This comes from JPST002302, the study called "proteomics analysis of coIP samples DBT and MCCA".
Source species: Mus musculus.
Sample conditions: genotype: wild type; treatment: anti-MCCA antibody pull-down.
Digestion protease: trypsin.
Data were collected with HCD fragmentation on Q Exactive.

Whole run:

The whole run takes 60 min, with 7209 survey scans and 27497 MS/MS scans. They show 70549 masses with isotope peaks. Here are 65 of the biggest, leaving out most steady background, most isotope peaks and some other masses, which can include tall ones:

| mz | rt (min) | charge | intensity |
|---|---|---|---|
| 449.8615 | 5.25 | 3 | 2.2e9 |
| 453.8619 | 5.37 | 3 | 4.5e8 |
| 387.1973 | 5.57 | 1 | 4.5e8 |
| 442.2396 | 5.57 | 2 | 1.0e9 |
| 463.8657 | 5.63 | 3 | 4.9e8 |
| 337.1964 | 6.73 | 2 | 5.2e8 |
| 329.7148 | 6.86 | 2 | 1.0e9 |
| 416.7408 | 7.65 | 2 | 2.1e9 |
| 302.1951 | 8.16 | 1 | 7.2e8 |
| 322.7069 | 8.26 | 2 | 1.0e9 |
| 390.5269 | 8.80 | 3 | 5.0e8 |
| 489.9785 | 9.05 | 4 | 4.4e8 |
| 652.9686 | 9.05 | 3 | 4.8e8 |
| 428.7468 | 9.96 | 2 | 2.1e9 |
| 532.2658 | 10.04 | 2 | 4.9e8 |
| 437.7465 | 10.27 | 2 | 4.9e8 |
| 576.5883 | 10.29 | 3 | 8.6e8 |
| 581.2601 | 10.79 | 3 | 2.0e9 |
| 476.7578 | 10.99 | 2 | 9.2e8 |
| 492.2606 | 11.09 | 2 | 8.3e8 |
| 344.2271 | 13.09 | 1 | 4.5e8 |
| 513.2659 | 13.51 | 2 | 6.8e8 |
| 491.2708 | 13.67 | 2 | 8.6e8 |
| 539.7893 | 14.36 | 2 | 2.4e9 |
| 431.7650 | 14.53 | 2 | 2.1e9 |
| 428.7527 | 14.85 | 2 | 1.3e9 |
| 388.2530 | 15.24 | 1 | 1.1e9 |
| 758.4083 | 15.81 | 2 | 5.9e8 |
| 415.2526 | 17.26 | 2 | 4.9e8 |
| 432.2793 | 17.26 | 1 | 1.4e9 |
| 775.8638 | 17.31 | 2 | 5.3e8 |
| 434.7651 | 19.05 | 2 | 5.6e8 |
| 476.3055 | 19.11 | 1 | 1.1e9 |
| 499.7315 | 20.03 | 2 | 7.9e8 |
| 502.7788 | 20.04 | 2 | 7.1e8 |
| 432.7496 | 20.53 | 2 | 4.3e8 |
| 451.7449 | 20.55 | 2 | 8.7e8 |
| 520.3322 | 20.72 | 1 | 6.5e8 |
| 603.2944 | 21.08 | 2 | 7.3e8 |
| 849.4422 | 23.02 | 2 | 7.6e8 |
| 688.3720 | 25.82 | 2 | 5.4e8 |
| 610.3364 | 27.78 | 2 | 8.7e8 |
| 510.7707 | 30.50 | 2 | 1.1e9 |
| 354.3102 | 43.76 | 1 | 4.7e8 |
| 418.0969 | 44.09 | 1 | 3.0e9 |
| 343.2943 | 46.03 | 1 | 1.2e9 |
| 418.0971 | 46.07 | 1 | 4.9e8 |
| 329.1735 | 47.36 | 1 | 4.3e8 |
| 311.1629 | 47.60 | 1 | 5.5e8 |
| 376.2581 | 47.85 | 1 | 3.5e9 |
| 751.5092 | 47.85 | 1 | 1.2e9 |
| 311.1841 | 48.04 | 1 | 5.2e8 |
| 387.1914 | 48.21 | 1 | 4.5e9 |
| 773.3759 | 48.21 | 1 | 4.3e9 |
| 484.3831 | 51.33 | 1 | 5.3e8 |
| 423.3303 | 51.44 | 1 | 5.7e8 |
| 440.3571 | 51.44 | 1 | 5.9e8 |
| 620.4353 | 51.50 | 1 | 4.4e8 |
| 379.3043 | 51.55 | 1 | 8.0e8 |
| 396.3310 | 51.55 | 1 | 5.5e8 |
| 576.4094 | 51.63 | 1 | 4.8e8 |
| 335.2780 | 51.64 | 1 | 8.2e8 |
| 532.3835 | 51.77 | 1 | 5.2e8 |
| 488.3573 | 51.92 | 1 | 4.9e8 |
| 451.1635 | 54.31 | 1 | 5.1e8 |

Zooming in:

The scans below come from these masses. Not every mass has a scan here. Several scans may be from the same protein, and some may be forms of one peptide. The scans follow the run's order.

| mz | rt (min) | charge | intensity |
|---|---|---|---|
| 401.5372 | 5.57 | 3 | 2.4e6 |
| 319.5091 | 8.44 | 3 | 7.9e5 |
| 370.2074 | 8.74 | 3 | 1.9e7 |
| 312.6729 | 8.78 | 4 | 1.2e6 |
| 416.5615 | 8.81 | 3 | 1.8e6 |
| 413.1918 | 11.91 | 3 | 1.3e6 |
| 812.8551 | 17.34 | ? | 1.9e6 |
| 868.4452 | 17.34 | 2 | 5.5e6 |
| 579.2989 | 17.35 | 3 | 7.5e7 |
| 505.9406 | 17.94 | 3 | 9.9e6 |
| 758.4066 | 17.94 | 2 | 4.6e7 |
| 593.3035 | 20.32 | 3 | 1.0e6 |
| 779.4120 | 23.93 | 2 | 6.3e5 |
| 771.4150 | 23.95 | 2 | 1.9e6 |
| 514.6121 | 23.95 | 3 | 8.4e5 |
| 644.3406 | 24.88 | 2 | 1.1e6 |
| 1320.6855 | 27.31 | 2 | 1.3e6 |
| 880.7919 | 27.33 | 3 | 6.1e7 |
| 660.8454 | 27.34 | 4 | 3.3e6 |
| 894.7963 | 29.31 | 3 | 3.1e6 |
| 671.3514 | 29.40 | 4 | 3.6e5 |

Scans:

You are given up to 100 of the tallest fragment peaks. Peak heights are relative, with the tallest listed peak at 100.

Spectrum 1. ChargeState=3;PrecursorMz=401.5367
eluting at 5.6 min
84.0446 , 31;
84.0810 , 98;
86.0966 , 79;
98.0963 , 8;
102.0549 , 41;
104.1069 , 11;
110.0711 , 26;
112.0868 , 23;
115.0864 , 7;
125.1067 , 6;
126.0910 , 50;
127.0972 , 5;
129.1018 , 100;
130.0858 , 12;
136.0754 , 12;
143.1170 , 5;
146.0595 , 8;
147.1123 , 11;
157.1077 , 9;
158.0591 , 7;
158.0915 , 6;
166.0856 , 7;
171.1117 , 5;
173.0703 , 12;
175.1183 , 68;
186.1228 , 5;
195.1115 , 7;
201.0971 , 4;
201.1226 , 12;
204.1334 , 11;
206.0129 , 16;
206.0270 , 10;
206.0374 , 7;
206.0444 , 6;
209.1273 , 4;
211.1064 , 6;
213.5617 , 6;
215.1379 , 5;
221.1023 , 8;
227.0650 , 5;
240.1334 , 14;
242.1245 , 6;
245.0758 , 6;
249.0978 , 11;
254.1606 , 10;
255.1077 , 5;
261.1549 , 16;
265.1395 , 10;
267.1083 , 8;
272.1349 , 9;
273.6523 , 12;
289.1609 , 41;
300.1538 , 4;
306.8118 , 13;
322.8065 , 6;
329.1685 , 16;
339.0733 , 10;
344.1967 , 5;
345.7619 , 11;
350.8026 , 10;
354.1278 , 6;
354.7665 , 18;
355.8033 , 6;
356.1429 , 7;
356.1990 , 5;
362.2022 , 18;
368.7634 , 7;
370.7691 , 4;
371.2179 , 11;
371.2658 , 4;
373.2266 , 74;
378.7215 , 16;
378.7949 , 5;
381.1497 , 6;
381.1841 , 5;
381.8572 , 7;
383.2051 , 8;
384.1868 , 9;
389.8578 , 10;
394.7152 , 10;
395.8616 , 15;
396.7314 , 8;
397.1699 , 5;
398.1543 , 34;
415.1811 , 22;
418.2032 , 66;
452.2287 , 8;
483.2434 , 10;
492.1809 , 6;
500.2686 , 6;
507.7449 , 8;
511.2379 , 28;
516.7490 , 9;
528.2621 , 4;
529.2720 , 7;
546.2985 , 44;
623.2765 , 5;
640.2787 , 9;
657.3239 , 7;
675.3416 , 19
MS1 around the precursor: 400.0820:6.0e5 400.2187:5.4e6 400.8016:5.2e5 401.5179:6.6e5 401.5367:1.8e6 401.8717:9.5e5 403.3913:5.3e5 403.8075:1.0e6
Shortlist:
* [Acetyl]-KEDIEKENR | 95%
Peak assignments: {"84.0810": "imm. K-NH3", "86.0966": "imm. L/I", "175.1183": "y1", "418.2032": "y3", "546.2985": "y4", "289.1609": "y2", "102.0549": "imm. E", "398.1543": "b3-NH3", "84.0446": "imm. E-H2O", "511.2379": "b4-NH3", "112.0868": "imm. R-NH3", "415.1811": "b3", "675.3416": "y5", "329.1685": "y5-H2O²⁺", "395.8616": "precursor-NH3³⁺", "273.6523": "y4²⁺", "265.1395": "y4-NH3²⁺", "394.7152": "y6²⁺", "516.7490": "y8²⁺", "640.2787": "b5-NH3", "157.1077": "y1-H2O", "272.1349": "y2-NH3", "452.2287": "y7²⁺", "507.7449": "y8-H2O²⁺", "529.2720": "y4-NH3", "657.3239": "y5-H2O", "158.0915": "y1-NH3", "500.2686": "a4", "397.1699": "b3-H2O", "171.1117": "b1", "143.1170": "a1", "300.1538": "b2", "528.2621": "b4"}

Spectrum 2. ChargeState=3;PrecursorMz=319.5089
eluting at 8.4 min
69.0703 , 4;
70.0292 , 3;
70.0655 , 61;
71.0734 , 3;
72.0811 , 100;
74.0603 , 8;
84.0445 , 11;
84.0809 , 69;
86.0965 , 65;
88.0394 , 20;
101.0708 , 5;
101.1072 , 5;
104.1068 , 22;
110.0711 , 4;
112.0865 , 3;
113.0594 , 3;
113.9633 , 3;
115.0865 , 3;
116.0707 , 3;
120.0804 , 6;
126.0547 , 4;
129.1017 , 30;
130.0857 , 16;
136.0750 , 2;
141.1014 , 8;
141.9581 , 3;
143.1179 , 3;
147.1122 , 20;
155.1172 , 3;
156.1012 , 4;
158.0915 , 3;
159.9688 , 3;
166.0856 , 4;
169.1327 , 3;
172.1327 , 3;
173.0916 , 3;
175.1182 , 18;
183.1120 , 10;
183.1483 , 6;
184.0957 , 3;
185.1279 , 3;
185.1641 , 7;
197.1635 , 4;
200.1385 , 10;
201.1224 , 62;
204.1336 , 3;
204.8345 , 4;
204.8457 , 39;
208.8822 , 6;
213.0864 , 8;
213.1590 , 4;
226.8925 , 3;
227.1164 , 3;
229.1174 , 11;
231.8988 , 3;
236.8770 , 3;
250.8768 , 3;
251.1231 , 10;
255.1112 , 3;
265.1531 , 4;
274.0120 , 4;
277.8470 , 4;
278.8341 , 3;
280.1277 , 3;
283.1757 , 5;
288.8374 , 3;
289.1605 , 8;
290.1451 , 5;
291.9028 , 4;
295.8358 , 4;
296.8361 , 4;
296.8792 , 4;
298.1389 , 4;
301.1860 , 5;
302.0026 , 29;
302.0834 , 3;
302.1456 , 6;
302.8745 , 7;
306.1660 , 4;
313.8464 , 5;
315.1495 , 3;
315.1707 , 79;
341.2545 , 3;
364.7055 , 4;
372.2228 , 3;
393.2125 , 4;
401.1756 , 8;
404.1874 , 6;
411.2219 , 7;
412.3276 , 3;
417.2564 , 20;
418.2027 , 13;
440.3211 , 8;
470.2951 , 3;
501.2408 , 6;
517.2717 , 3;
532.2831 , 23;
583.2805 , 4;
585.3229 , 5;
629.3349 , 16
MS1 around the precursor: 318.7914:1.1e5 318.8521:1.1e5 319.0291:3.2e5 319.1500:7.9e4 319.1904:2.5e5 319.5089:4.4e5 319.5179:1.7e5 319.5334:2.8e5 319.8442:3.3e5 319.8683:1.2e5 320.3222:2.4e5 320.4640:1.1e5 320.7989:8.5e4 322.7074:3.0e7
Shortlist:
* DLVPDNRK | 95%
Peak assignments: {"72.0811": "imm. V", "315.1707": "y5²⁺", "84.0809": "imm. K-NH3", "86.0965": "imm. L/I", "201.1224": "a2", "70.0655": "imm. P", "129.1017": "y1-H2O", "532.2831": "y4", "147.1122": "y1", "417.2564": "y3", "88.0394": "a1", "629.3349": "y5", "130.0857": "y1-NH3", "229.1174": "b2", "213.0864": "int(PD)", "74.0603": "y1²⁺", "185.1641": "int(LV-CO)", "101.1072": "imm. K", "306.1660": "y5-H2O²⁺", "213.1590": "int(LV)", "364.7055": "y6²⁺", "112.0865": "imm. R-NH3"}

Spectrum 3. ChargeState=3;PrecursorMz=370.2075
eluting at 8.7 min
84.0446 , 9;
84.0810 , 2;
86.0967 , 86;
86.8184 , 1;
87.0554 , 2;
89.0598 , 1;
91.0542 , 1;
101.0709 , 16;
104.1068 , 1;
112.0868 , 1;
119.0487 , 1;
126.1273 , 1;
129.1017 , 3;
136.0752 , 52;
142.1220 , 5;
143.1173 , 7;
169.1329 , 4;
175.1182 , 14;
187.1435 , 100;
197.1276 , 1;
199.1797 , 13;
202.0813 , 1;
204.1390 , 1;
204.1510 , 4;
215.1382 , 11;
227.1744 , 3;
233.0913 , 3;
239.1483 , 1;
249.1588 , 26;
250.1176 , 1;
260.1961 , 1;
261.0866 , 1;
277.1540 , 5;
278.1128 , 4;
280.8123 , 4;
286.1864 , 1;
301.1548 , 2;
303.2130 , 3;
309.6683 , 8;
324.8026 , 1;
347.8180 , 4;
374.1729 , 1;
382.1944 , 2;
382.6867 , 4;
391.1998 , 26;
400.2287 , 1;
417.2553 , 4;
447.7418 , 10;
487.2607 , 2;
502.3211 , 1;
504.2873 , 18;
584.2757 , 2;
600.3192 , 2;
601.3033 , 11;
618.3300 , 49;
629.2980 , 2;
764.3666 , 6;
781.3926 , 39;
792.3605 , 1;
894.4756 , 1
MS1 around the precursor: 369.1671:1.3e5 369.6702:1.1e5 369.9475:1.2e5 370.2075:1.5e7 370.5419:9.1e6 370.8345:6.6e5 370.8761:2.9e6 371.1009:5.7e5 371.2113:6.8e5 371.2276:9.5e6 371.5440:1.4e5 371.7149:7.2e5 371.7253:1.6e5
Shortlist:
* RAVYC[Carbamidomethyl]IIGR picked at isotope +1 | 80%
Peak assignments: {"86.0967": "imm. L/I", "136.0752": "imm. Y", "618.3300": "y5", "781.3926": "y6", "391.1998": "y6²⁺", "175.1182": "y1", "199.1797": "int(II-CO)", "601.3033": "y5-NH3", "309.6683": "y5²⁺", "764.3666": "y6-NH3", "382.6867": "y6-NH3²⁺", "227.1744": "int(II)", "301.1548": "y5-NH3²⁺", "382.1944": "b6²⁺", "112.0868": "imm. R-NH3"}

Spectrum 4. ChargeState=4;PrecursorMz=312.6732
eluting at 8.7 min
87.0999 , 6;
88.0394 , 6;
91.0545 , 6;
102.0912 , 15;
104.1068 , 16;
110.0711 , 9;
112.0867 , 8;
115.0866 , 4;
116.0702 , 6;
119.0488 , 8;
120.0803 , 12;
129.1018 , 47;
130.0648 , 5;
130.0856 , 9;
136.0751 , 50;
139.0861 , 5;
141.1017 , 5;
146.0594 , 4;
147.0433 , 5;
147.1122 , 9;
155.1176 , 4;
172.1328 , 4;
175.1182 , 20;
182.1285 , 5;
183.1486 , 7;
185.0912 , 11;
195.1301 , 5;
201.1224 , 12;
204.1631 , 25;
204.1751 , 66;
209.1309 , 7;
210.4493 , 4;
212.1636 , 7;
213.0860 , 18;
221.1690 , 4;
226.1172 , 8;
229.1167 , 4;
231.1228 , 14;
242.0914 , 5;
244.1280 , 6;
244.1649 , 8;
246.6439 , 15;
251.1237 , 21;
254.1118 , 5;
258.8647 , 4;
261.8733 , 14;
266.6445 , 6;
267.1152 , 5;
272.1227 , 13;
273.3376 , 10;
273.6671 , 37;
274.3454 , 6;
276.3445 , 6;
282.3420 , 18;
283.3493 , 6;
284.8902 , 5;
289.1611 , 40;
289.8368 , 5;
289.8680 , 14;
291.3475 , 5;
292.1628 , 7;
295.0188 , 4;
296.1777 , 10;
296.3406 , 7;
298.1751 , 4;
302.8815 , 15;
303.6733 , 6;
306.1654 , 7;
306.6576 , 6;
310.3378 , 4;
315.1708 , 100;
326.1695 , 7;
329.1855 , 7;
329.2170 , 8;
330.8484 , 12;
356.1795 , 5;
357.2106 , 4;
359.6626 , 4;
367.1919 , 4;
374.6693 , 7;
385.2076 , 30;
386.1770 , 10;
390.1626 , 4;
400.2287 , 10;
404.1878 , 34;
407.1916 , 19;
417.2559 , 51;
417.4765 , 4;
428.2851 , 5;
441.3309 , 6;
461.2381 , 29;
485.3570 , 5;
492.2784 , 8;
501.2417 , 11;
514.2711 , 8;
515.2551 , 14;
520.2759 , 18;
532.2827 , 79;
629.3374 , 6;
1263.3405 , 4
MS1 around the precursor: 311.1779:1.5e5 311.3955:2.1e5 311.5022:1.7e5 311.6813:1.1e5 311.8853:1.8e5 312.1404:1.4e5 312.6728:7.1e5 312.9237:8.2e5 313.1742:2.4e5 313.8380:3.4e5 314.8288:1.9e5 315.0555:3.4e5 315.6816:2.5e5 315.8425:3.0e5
Compared with scan 2, this peptide measures about 291.16 Da heavier. Recurring here: scan 2's y1, y3, y4, y5 and y5²⁺. Moved by the same mass: that scan's b2 to 520.2759 (b4 here).
Shortlist:
* YKDLVPDNRK | 99%
Peak assignments: {"315.1708": "y5²⁺", "532.2827": "y4", "417.2559": "y3", "136.0751": "imm. Y", "129.1018": "y1-H2O", "407.1916": "b3", "520.2759": "b4", "515.2551": "y4-NH3", "386.1770": "int(DNR)", "400.2287": "y3-NH3", "147.1122": "y1", "130.0856": "y1-NH3", "112.0867": "imm. R-NH3", "514.2711": "y4-H2O", "492.2784": "a4", "306.1654": "y5-H2O²⁺", "292.1628": "b2", "209.1309": "y3²⁺", "266.6445": "y4²⁺", "88.0394": "imm. D", "306.6576": "y5-NH3²⁺", "629.3374": "y5", "210.4493": "y5³⁺", "357.2106": "int(KDL)", "390.1626": "b3-NH3"}

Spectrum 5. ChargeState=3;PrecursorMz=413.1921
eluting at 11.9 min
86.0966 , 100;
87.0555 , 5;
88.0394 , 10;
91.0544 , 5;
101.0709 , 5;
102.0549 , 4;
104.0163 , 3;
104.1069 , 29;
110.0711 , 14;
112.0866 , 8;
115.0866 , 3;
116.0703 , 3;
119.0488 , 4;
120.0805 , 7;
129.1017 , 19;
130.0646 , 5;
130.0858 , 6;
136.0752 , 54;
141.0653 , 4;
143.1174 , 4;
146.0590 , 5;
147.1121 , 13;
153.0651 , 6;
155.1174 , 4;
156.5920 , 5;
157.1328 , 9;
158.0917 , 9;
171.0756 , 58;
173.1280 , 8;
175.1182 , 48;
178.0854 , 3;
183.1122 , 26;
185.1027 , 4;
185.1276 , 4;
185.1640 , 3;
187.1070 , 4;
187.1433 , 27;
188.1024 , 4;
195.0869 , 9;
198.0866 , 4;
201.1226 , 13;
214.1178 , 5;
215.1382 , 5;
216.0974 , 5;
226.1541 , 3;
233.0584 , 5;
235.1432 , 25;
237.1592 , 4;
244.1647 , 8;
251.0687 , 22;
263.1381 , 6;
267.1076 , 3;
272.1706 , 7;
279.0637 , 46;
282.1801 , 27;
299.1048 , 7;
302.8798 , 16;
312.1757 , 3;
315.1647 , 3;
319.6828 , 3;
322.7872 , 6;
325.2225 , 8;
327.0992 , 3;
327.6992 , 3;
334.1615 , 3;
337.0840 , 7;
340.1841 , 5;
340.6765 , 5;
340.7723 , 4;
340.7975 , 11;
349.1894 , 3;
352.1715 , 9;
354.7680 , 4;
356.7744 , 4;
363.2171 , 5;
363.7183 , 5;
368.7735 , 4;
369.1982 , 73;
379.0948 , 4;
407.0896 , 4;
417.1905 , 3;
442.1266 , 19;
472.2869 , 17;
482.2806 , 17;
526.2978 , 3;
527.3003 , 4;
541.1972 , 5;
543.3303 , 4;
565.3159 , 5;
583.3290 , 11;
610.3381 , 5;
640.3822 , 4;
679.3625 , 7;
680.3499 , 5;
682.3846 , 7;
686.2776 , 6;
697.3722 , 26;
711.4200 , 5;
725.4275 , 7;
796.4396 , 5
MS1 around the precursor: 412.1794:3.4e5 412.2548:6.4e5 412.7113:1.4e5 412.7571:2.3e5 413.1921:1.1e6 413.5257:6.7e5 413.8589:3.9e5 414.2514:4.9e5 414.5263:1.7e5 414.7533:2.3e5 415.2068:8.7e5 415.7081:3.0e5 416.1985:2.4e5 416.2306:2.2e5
Shortlist:
* DM[Dioxidation]YVNTIGHR | 85%
Peak assignments: {"86.0966": "imm. L/I", "369.1982": "y3", "136.0752": "imm. Y", "175.1182": "y1", "279.0637": "b2", "187.1433": "int(TI-CO)", "697.3722": "y6", "235.1432": "int(YV-CO)", "251.0687": "a2", "442.1266": "b3", "482.2806": "y4", "110.0711": "imm. H", "583.3290": "y5", "88.0394": "a1", "195.0869": "int(GH)", "352.1715": "y3-NH3", "158.0917": "y1-NH3", "112.0866": "imm. R-NH3", "679.3625": "y6-H2O", "299.1048": "int(M[Dioxidation]Y-CO)", "263.1381": "int(YV)", "541.1972": "b4", "156.5920": "y2²⁺", "87.0555": "imm. N", "216.0974": "int(NT)", "680.3499": "y6-NH3", "215.1382": "int(TI)", "340.6765": "y6-NH3²⁺", "214.1178": "int(VN)", "340.1841": "y6-H2O²⁺", "796.4396": "y7", "565.3159": "y5-H2O", "188.1024": "int(NT-CO)", "198.0866": "int(NT-H2O)", "185.1027": "y3²⁺", "312.1757": "y2", "349.1894": "y6²⁺", "327.0992": "int(M[Dioxidation]Y)", "315.1647": "int(VNT)"}

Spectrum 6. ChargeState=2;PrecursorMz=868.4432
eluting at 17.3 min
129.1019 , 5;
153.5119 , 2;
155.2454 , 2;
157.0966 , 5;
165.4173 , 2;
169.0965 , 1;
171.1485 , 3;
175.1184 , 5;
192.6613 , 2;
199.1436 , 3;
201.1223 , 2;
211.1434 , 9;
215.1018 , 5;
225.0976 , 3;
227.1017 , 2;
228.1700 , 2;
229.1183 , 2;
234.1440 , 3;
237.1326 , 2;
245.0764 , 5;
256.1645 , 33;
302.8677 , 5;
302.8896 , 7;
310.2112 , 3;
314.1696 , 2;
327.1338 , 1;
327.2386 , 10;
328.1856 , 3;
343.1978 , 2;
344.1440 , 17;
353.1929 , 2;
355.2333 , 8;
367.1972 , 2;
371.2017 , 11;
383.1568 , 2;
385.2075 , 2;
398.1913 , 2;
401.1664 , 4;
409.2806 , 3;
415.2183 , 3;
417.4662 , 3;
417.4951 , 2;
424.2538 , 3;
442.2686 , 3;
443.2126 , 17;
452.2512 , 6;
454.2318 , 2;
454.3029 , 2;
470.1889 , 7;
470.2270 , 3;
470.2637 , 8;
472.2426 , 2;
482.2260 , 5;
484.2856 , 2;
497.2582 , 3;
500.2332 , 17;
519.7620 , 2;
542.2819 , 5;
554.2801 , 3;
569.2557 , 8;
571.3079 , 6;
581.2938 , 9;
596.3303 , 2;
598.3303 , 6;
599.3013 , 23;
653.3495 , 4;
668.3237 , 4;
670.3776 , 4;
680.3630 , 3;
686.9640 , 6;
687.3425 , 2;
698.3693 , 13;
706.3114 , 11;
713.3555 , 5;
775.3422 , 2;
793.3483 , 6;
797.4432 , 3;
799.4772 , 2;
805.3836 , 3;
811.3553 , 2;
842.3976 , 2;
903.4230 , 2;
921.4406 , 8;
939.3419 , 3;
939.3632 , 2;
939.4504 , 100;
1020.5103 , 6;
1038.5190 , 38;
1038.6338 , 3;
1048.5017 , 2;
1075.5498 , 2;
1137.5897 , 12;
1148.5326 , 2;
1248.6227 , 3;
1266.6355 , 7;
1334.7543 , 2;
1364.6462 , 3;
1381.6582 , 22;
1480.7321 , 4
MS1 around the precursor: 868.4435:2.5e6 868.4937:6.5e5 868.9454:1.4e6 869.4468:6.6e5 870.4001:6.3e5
Shortlist:
* VGVVDEVVPEDQVHSK | 99%
Peak assignments: {"939.4504": "y8", "1038.5190": "y9", "256.1645": "b3", "599.3013": "b6", "1381.6582": "y12", "344.1440": "int(VDE)", "443.2126": "int(VVDE)", "698.3693": "b7", "1137.5897": "y10", "371.2017": "y3", "706.3114": "int(PEDQVH)", "327.2386": "a4", "581.2938": "b6-H2O", "470.2637": "b5", "569.2557": "int(PEDQV)", "921.4406": "y8-H2O", "355.2333": "b4", "470.1889": "int(PEDQ)", "571.3079": "a6", "452.2512": "b5-H2O", "598.3303": "y5", "1020.5103": "y9-H2O", "245.0764": "int(DE)", "713.3555": "y6", "157.0966": "b2", "129.1019": "a2", "215.1018": "int(VD)", "1480.7321": "y13", "670.3776": "a7", "680.3630": "b7-H2O", "797.4432": "b8", "225.0976": "int(HS)", "328.1856": "int(EVV)", "470.2270": "y8²⁺", "171.1485": "int(VV-CO)", "234.1440": "y2", "199.1436": "int(VV)", "353.1929": "y3-H2O", "229.1183": "int(EV)", "519.7620": "y9²⁺", "201.1223": "int(EV-CO)", "228.1700": "a3", "842.3976": "y7", "227.1017": "int(PE)", "237.1326": "int(VH)", "314.1696": "int(VVD)"}

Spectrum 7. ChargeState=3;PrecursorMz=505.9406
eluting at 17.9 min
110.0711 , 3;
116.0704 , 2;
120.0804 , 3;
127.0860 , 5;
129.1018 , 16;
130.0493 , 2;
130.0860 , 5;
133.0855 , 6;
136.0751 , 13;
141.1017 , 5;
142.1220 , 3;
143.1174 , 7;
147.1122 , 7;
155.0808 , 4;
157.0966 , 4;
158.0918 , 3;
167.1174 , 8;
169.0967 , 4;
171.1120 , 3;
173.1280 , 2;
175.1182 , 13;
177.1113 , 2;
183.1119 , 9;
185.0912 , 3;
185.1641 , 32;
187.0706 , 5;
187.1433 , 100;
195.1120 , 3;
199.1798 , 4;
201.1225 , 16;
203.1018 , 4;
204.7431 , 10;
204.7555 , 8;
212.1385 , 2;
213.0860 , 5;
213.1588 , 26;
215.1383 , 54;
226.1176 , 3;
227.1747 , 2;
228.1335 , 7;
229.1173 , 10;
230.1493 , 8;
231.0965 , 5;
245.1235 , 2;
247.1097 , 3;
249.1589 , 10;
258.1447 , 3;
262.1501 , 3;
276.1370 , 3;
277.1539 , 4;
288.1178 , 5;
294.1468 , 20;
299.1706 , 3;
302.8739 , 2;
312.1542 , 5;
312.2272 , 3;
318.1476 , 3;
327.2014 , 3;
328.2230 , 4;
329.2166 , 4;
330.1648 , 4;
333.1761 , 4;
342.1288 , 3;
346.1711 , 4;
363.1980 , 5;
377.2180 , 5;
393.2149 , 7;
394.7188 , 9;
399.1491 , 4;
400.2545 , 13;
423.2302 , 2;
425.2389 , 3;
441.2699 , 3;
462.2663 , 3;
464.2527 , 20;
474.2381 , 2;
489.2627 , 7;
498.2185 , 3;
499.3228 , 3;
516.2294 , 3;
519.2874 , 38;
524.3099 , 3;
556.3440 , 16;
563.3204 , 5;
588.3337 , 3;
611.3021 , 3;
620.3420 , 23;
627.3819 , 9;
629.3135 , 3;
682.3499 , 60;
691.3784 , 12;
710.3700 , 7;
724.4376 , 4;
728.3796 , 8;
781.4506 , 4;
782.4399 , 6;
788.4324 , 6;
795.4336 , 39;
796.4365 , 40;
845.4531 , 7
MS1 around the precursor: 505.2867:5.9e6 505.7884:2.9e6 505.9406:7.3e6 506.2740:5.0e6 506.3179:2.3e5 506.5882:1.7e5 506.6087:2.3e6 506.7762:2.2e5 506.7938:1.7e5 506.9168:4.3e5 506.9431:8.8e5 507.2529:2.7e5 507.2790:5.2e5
Shortlist:
* VLVETEGPAGVAVM[Oxidation]K | 99%
Peak assignments: {"185.1641": "a2", "213.1588": "b2", "620.3420": "y6", "294.1468": "y2", "464.2527": "y4", "129.1018": "y1-H2O", "556.3440": "y6-CH4SO", "400.2545": "y4-CH4SO", "691.3784": "y7", "627.3819": "y7-CH4SO", "394.7188": "y8²⁺", "230.1493": "y2-CH4SO", "728.3796": "b7", "147.1122": "y1", "393.2149": "y3", "845.4531": "y9", "228.1335": "int(AGV)", "710.3700": "b7-H2O", "788.4324": "y8", "312.1542": "int(VET-H2O)", "130.0860": "y1-NH3", "563.3204": "y5", "288.1178": "int(TEG)", "724.4376": "y8-CH4SO", "781.4506": "y9-CH4SO", "329.2166": "y3-CH4SO", "330.1648": "int(VET)", "441.2699": "b4", "299.1706": "int(AGVA)", "312.2272": "b3", "226.1176": "int(GPA)", "524.3099": "b5-H2O", "327.2014": "int(GVAV)", "318.1476": "int(AVM[Oxidation])", "499.3228": "y5-CH4SO", "276.1370": "y2-H2O", "423.2302": "y9²⁺"}

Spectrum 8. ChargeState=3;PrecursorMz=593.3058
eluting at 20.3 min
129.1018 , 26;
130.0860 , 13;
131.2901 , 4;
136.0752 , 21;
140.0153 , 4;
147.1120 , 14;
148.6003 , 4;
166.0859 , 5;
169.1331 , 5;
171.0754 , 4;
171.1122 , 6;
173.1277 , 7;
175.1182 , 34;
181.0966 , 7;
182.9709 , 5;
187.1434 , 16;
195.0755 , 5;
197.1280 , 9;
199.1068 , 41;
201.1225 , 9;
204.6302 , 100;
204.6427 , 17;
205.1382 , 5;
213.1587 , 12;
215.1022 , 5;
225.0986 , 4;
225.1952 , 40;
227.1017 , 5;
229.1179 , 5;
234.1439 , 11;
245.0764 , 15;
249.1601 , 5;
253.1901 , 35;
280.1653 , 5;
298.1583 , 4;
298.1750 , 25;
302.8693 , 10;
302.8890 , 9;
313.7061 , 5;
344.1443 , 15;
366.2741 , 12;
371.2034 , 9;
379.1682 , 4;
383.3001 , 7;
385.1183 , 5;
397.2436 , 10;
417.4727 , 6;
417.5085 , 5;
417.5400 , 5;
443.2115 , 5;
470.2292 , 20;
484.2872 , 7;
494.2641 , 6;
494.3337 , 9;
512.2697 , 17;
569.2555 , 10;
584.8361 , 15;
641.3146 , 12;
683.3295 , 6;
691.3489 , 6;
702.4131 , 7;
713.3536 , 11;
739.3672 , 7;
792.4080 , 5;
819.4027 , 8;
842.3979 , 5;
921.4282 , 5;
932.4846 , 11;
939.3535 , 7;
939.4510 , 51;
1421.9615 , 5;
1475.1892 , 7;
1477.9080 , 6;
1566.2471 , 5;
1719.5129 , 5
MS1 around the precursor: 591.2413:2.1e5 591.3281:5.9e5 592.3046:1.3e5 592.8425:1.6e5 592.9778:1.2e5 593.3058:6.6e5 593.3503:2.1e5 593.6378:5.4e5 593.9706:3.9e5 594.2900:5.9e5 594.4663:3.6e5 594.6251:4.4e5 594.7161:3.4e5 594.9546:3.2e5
Relative to scan 6, this peptide measures about 42.02 Da heavier. The peaks in common include that scan's y2, y3, y6, y7, y8 and y8²⁺. Moved by the same mass: that scan's b6 to 641.3146.
Shortlist:
* [Acetyl]-VGVVDEVVPEDQVHSK | 90%
Peak assignments: {"939.4510": "y8", "199.1068": "b2", "129.1018": "y1-H2O", "298.1750": "b3", "470.2292": "y8²⁺", "512.2697": "b5", "344.1443": "int(VDE)", "147.1120": "y1", "130.0860": "y1-NH3", "641.3146": "b6", "234.1439": "y2", "713.3536": "y6", "569.2555": "int(PEDQV)", "397.2436": "b4", "371.2034": "y3", "181.0966": "b2-H2O", "171.1122": "a2", "494.2641": "b5-H2O", "443.2115": "int(VVDE)", "280.1653": "b3-H2O", "842.3979": "y7"}

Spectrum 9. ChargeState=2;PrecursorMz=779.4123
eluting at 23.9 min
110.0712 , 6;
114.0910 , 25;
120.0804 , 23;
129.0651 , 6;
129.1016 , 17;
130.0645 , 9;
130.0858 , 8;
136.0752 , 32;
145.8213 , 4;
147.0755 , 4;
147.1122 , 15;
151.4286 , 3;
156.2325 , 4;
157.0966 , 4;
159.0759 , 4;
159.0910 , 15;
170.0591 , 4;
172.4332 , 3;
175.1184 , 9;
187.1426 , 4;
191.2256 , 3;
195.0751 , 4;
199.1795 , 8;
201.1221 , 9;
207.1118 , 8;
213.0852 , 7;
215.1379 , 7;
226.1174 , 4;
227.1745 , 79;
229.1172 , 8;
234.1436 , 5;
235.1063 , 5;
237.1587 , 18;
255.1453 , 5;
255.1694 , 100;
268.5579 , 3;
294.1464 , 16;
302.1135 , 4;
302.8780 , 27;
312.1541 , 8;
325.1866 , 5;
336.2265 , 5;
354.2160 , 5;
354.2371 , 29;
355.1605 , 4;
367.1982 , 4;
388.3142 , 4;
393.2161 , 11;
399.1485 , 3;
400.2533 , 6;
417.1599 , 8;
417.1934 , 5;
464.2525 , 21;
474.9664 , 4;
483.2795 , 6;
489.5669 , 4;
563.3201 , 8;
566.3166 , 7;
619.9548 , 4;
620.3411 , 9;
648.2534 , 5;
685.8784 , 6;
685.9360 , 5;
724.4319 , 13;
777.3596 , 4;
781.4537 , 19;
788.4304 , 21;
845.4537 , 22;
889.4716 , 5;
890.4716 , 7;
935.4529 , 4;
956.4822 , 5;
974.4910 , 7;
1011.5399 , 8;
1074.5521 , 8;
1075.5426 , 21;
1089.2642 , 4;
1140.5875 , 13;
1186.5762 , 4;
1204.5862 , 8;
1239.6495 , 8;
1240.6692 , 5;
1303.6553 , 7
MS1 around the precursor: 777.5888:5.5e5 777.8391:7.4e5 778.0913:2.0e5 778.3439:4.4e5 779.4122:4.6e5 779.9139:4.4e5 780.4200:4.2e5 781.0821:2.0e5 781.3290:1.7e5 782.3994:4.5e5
Compared with scan 7, the neutral mass is about 42.01 Da heavier. Shared peaks include that scan's y1, y2, y3, y4, y5, y6, y8 and y9. Moved by the same mass: scan 7's b2 to 255.1694, b3 to 354.2371, b4 to 483.2795.
Shortlist:
* [Acetyl]-VLVETEGPAGVAVM[Oxidation]K | 80%
Peak assignments: {"255.1694": "b2", "227.1745": "a2", "354.2371": "b3", "114.0910": "a1", "845.4537": "y9", "1075.5426": "y11", "788.4304": "y8", "464.2525": "y4", "781.4537": "y9-CH4SO", "237.1587": "b2-H2O", "129.1016": "y1-H2O", "294.1464": "y2", "147.1122": "y1", "724.4319": "y8-CH4SO", "1140.5875": "y12-CH4SO", "393.2161": "y3", "201.1221": "int(VE-CO)", "620.3411": "y6", "130.0858": "y1-NH3", "417.1599": "int(ETEG)", "1011.5399": "y11-CH4SO", "229.1172": "int(VE)", "1239.6495": "y13-CH4SO", "563.3201": "y5", "1204.5862": "y12", "974.4910": "y10", "566.3166": "b5-H2O", "1303.6553": "y13", "400.2533": "y4-CH4SO", "129.0651": "int(AG)", "483.2795": "b4", "325.1866": "int(PAGV)", "956.4822": "y10-H2O", "336.2265": "b3-H2O", "1186.5762": "y12-H2O", "355.1605": "int(EGPA)", "157.0966": "int(GV)", "226.1174": "int(GPA)"}

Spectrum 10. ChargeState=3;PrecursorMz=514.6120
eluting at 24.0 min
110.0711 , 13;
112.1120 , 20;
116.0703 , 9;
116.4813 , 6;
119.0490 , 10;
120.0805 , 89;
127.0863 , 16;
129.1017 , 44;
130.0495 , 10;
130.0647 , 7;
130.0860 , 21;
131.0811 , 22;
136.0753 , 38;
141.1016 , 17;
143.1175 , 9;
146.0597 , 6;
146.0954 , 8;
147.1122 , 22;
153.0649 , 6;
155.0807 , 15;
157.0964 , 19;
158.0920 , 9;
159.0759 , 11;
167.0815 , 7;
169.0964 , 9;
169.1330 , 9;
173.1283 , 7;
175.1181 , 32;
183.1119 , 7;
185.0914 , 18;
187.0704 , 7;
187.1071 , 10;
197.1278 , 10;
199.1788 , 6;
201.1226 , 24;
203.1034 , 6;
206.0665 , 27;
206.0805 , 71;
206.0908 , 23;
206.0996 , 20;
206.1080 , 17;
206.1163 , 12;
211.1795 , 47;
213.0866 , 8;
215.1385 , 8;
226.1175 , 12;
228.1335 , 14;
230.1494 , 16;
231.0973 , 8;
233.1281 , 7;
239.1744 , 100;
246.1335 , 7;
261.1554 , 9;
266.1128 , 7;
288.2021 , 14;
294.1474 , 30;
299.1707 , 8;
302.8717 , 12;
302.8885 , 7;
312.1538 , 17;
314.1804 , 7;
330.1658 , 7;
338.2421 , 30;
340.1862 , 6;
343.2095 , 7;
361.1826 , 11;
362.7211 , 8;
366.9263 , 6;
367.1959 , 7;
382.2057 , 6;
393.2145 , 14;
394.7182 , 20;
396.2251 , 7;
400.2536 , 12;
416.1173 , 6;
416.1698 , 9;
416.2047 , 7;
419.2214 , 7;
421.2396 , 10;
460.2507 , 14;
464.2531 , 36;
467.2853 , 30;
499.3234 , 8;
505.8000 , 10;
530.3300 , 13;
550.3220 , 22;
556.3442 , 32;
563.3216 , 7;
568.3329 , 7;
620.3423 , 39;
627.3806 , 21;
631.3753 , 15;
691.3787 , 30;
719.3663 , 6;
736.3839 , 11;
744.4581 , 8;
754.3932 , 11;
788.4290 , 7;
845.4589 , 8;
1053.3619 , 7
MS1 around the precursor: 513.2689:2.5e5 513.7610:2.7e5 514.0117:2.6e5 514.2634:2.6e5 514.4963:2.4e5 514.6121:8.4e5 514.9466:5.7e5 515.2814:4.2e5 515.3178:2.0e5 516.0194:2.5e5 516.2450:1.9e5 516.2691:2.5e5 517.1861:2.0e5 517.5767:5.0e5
Relative to scan 7, this peptide measures about 26.01 Da heavier. Recurring here: scan 7's y3, y4, y5, y6, y7, y8, y8²⁺ and y9. Shifted by that mass: that scan's b2 to 239.1744, b3 to 338.2421, b4 to 467.2853, b7 to 754.3932.
Shortlist:
* [Delta:H(2)C(2)]-VLVETEGPAGVAVM[Oxidation]K | 85%
Peak assignments: {"239.1744": "b2", "211.1795": "a2", "129.1017": "y1-H2O", "620.3423": "y6", "464.2531": "y4", "556.3442": "y6-CH4SO", "294.1474": "y2", "691.3787": "y7", "338.2421": "b3", "467.2853": "b4", "147.1122": "y1", "550.3220": "b5-H2O", "627.3806": "y7-CH4SO", "130.0860": "y1-NH3", "394.7182": "y8²⁺", "312.1538": "int(VET-H2O)", "230.1494": "y2-CH4SO", "393.2145": "y3", "228.1335": "int(AGV)", "226.1175": "int(GPA)", "400.2536": "y4-CH4SO", "736.3839": "b7-H2O", "754.3932": "b7", "499.3234": "y5-CH4SO", "299.1707": "int(AGVA)", "362.7211": "y8-CH4SO²⁺", "845.4589": "y9", "788.4290": "y8", "330.1658": "int(VET)", "568.3329": "b5", "396.2251": "int(PAGVA)", "563.3216": "y5"}

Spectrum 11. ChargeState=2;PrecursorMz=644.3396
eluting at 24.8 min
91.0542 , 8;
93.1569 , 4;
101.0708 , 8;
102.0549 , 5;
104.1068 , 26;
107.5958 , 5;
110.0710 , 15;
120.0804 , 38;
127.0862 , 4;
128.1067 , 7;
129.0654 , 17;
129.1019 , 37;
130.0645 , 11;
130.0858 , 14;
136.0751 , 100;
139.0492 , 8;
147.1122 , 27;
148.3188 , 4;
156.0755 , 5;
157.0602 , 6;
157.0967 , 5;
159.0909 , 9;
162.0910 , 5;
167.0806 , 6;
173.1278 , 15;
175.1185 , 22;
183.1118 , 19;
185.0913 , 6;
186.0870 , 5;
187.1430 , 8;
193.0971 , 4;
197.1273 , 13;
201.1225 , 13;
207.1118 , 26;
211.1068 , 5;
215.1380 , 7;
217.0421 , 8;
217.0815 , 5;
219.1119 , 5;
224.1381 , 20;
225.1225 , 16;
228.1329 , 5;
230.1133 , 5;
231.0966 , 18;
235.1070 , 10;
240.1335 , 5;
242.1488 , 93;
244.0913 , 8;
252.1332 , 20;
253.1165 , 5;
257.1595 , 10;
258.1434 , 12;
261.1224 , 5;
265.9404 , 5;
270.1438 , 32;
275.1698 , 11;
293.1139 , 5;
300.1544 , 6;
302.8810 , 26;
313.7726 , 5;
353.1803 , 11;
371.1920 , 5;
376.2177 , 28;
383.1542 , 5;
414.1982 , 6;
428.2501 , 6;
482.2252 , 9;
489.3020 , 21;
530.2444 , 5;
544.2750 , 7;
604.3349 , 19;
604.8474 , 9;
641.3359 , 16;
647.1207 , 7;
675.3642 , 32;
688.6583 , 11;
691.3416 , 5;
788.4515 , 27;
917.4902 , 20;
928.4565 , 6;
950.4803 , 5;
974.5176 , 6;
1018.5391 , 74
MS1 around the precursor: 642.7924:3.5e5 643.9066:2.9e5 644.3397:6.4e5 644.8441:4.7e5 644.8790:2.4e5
Shortlist:
* [Acetyl]-NITEIADLTQK | 85%
Peak assignments: {"242.1488": "a2", "1018.5391": "y9", "129.1019": "y1-H2O", "675.3642": "y6", "270.1438": "b2", "376.2177": "y3", "147.1122": "y1", "788.4515": "y7", "489.3020": "y4", "917.4902": "y8", "252.1332": "b2-H2O", "231.0966": "int(TE)", "129.0654": "a1", "130.0858": "y1-NH3", "197.1273": "int(IT-H2O)", "258.1434": "y2-NH3", "353.1803": "b3-H2O", "275.1698": "y2", "257.1595": "y2-H2O", "482.2252": "b4-H2O", "101.0708": "imm. Q", "187.1430": "int(IT-CO)", "215.1380": "int(IT)", "300.1544": "int(IAD)", "157.0602": "b1", "253.1165": "b2-NH3", "371.1920": "b3", "102.0549": "imm. E", "230.1133": "int(TQ)"}

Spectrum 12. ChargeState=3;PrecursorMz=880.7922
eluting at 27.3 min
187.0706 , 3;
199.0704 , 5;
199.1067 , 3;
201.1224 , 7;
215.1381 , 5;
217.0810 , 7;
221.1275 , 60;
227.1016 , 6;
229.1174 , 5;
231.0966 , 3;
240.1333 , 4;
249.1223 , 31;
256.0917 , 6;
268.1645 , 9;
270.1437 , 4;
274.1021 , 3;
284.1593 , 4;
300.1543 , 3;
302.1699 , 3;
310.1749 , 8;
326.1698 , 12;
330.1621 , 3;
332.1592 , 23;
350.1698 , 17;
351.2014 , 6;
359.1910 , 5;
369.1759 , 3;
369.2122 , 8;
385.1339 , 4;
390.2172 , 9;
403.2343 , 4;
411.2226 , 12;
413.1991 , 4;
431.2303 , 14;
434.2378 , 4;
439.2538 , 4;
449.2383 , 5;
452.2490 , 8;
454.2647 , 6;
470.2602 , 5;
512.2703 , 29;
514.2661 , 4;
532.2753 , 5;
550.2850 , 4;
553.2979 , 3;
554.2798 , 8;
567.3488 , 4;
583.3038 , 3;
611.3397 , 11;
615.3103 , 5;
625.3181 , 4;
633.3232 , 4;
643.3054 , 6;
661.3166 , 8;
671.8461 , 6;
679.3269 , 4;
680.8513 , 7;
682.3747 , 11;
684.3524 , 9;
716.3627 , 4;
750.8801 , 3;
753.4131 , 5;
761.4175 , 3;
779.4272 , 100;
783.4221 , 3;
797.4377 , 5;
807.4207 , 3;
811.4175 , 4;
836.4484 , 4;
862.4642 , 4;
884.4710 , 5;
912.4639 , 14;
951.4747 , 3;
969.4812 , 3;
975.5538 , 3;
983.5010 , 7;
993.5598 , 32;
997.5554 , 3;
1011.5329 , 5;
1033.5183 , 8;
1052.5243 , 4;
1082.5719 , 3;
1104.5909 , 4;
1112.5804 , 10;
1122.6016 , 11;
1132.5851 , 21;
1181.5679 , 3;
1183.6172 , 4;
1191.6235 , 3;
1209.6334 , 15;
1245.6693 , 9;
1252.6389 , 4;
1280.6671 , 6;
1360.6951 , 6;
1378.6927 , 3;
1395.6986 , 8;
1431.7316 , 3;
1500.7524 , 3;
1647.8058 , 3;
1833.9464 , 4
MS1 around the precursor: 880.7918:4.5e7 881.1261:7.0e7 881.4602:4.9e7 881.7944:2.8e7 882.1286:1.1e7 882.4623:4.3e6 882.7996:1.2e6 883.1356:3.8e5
Shortlist:
* TFTVTEKPEVIDASELTPAVTTYK | 99%
Peak assignments: {"779.4272": "y7", "221.1275": "a2", "993.5598": "y9", "249.1223": "b2", "512.2703": "y4", "332.1592": "b3-H2O", "1132.5851": "b10", "350.1698": "b3", "1209.6334": "y11", "431.2303": "b4-H2O", "326.1698": "int(PEV)", "411.2226": "y3", "682.3747": "y6", "1122.6016": "y10", "611.3397": "y5", "268.1645": "int(PAV)", "390.2172": "y7²⁺", "1245.6693": "b11", "310.1749": "y2", "369.2122": "int(TPAV)", "661.3166": "b6-H2O", "1033.5183": "b9", "1395.6986": "y13", "554.2798": "int(PEVID)", "201.1224": "int(TV)", "217.0810": "int(SE)", "680.8513": "b12²⁺", "256.0917": "int(DAS-H2O)", "1360.6951": "b12", "454.2647": "int(KPEV)", "671.8461": "b12-H2O²⁺", "227.1016": "int(PE)", "1280.6671": "y12", "470.2602": "int(PAVTT)", "532.2753": "b5-H2O", "449.2383": "b4", "229.1174": "int(EV)", "215.1381": "int(LT)", "199.0704": "int(SE-H2O)", "359.1910": "int(TEK)", "284.1593": "int(TVT-H2O)", "862.4642": "y8-H2O", "439.2538": "int(PEVI)", "1104.5909": "y10-H2O", "270.1437": "int(TPA)", "550.2850": "b5", "625.3181": "int(PEVIDA)", "633.3232": "int(PAVTTY)", "1833.9464": "y17", "716.3627": "b13²⁺", "679.3269": "b6", "807.4207": "b7", "761.4175": "y7-H2O", "1500.7524": "b14-H2O", "1191.6235": "y11-H2O", "187.0706": "int(DA)", "1647.8058": "b15", "750.8801": "b14-H2O²⁺", "975.5538": "y9-H2O", "1431.7316": "b13", "199.1067": "int(TP)", "330.1621": "int(VTE)", "274.1021": "int(DAS)", "302.1699": "int(TVT)", "231.0966": "int(TE)", "300.1543": "int(IDA)"}

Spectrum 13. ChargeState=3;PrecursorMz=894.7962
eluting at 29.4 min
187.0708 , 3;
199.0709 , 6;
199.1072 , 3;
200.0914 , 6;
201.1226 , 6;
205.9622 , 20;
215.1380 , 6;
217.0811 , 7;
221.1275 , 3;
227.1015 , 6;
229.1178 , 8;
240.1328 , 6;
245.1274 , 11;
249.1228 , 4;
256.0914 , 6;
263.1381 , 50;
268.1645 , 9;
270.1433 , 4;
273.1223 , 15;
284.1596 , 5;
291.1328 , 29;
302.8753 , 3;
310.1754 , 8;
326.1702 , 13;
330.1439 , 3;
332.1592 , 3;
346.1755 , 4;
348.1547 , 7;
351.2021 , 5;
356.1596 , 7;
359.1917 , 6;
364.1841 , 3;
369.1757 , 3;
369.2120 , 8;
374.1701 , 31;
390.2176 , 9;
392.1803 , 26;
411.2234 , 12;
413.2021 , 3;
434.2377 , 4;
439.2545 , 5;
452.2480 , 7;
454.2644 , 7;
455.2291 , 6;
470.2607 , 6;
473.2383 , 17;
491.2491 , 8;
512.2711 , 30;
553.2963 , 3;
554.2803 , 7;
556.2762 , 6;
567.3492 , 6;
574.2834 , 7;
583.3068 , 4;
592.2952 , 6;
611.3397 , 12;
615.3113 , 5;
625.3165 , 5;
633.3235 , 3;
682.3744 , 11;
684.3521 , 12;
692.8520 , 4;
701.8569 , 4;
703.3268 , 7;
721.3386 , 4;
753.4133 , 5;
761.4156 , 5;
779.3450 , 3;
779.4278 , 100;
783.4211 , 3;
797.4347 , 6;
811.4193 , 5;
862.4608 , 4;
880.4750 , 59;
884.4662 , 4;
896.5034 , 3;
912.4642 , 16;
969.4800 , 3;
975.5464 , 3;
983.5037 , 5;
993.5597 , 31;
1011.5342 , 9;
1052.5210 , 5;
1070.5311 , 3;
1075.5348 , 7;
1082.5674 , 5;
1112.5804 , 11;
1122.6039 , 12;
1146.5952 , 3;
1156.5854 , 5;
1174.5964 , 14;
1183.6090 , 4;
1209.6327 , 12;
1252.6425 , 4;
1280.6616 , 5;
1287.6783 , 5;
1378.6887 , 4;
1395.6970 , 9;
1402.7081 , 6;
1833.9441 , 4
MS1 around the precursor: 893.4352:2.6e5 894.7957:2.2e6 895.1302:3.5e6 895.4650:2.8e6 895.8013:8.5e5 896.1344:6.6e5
Compared with scan 12, this peptide measures about 42.01 Da heavier. Recurring here: scan 12's y7, y7²⁺, y9, y10, y11, y12, y13 and y17. Moved by the same mass: scan 12's b2 to 291.1328, b3 to 392.1803, b4 to 491.2491, b5 to 592.2952, b6 to 721.3386.
Shortlist:
* [Acetyl]-TFTVTEKPEVIDASELTPAVTTYK | 99%
Peak assignments: {"779.4278": "y7", "880.4750": "y8", "263.1381": "a2", "374.1701": "b3-H2O", "993.5597": "y9", "512.2711": "y4", "291.1328": "b2", "392.1803": "b3", "473.2383": "b4-H2O", "273.1223": "b2-H2O", "1174.5964": "b10", "326.1702": "int(PEV)", "1122.6039": "y10", "1209.6327": "y11", "411.2234": "y3", "611.3397": "y5", "682.3744": "y6", "268.1645": "int(PAV)", "390.2176": "y7²⁺", "1395.6970": "y13", "229.1178": "int(EV)", "369.2120": "int(TPAV)", "310.1754": "y2", "491.2491": "b4", "1075.5348": "b9", "703.3268": "b6-H2O", "554.2803": "int(PEVID)", "454.2644": "int(KPEV)", "217.0811": "int(SE)", "574.2834": "b5-H2O", "1402.7081": "b12", "359.1917": "int(TEK)", "201.1226": "int(TV)", "227.1015": "int(PE)", "470.2607": "int(PAVTT)", "592.2952": "b5", "199.0709": "int(SE-H2O)", "215.1380": "int(LT)", "1156.5854": "b10-H2O", "761.4156": "y7-H2O", "1280.6616": "y12", "625.3165": "int(PEVIDA)", "439.2545": "int(PEVI)", "1287.6783": "b11", "270.1433": "int(TPA)", "701.8569": "b12²⁺", "1833.9441": "y17", "692.8520": "b12-H2O²⁺", "721.3386": "b6", "249.1228": "int(FT)", "862.4608": "y8-H2O", "633.3235": "int(PAVTTY)", "364.1841": "a3", "975.5464": "y9-H2O", "199.1072": "int(TP)", "221.1275": "int(FT-CO)", "1146.5952": "a10", "553.2963": "y10-NH3²⁺", "187.0708": "int(DA)"}

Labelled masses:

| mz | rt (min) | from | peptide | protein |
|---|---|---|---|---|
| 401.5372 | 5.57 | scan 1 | [Acetyl]-KEDIEKENR | Tnni3 |
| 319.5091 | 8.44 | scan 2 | DLVPDNRK | RTRAF |
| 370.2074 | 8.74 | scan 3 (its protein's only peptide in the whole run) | RAVYC[Carbamidomethyl]IIGR picked at isotope +1 (uncertain) | Nup93, if the peptide is right (rests on one peptide) |
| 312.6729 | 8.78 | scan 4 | YKDLVPDNRK | RTRAF |
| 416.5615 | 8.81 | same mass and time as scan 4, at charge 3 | YKDLVPDNRK | RTRAF |
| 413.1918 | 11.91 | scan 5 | DM[Dioxidation]YVNTIGHR | Eci1 |
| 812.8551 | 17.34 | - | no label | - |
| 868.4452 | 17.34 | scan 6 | VGVVDEVVPEDQVHSK | Eci1 |
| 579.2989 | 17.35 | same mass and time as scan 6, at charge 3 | VGVVDEVVPEDQVHSK | Eci1 |
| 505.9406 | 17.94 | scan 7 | VLVETEGPAGVAVM[Oxidation]K | Eci1 |
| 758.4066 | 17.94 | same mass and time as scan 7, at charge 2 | VLVETEGPAGVAVM[Oxidation]K | Eci1 |
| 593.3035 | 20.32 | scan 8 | [Acetyl]-VGVVDEVVPEDQVHSK | Eci1 |
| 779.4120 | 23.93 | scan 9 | [Acetyl]-VLVETEGPAGVAVM[Oxidation]K (uncertain) | Eci1, if the peptide is right |
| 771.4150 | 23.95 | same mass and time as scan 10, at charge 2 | [Delta:H(2)C(2)]-VLVETEGPAGVAVM[Oxidation]K | Eci1 |
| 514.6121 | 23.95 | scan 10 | [Delta:H(2)C(2)]-VLVETEGPAGVAVM[Oxidation]K | Eci1 |
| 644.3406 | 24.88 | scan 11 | [Acetyl]-NITEIADLTQK | Tnni3 |
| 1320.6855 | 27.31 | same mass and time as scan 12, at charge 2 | TFTVTEKPEVIDASELTPAVTTYK | spg of Streptococcus sp., a contaminant |
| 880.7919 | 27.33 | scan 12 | TFTVTEKPEVIDASELTPAVTTYK | spg of Streptococcus sp., a contaminant |
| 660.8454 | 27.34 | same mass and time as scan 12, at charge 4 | TFTVTEKPEVIDASELTPAVTTYK | spg of Streptococcus sp., a contaminant |
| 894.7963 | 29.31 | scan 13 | [Acetyl]-TFTVTEKPEVIDASELTPAVTTYK | spg of Streptococcus sp., a contaminant |
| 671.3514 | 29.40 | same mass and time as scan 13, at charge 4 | [Acetyl]-TFTVTEKPEVIDASELTPAVTTYK | spg of Streptococcus sp., a contaminant |

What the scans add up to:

- Scans 1 and 11: 2 peptides of Troponin I, cardiac muscle (Tnni3, P48787). These scans cover residues 122-132 and 179-187 of its 211 residues.
- Scans 2 and 4: 2 peptides of RNA transcription, translation and transport factor protein (RTRAF, Q9CQE8). These scans cover residues 99-108 of its 244 residues.
- Scans 5, 6, 7, 8 and 10: 3 peptides of Enoyl-CoA delta isomerase 1, mitochondrial (Eci1, P42125). These scans cover residues 34-48, 178-187 and 207-222 of its 289 residues. Scan 9 may belong here too.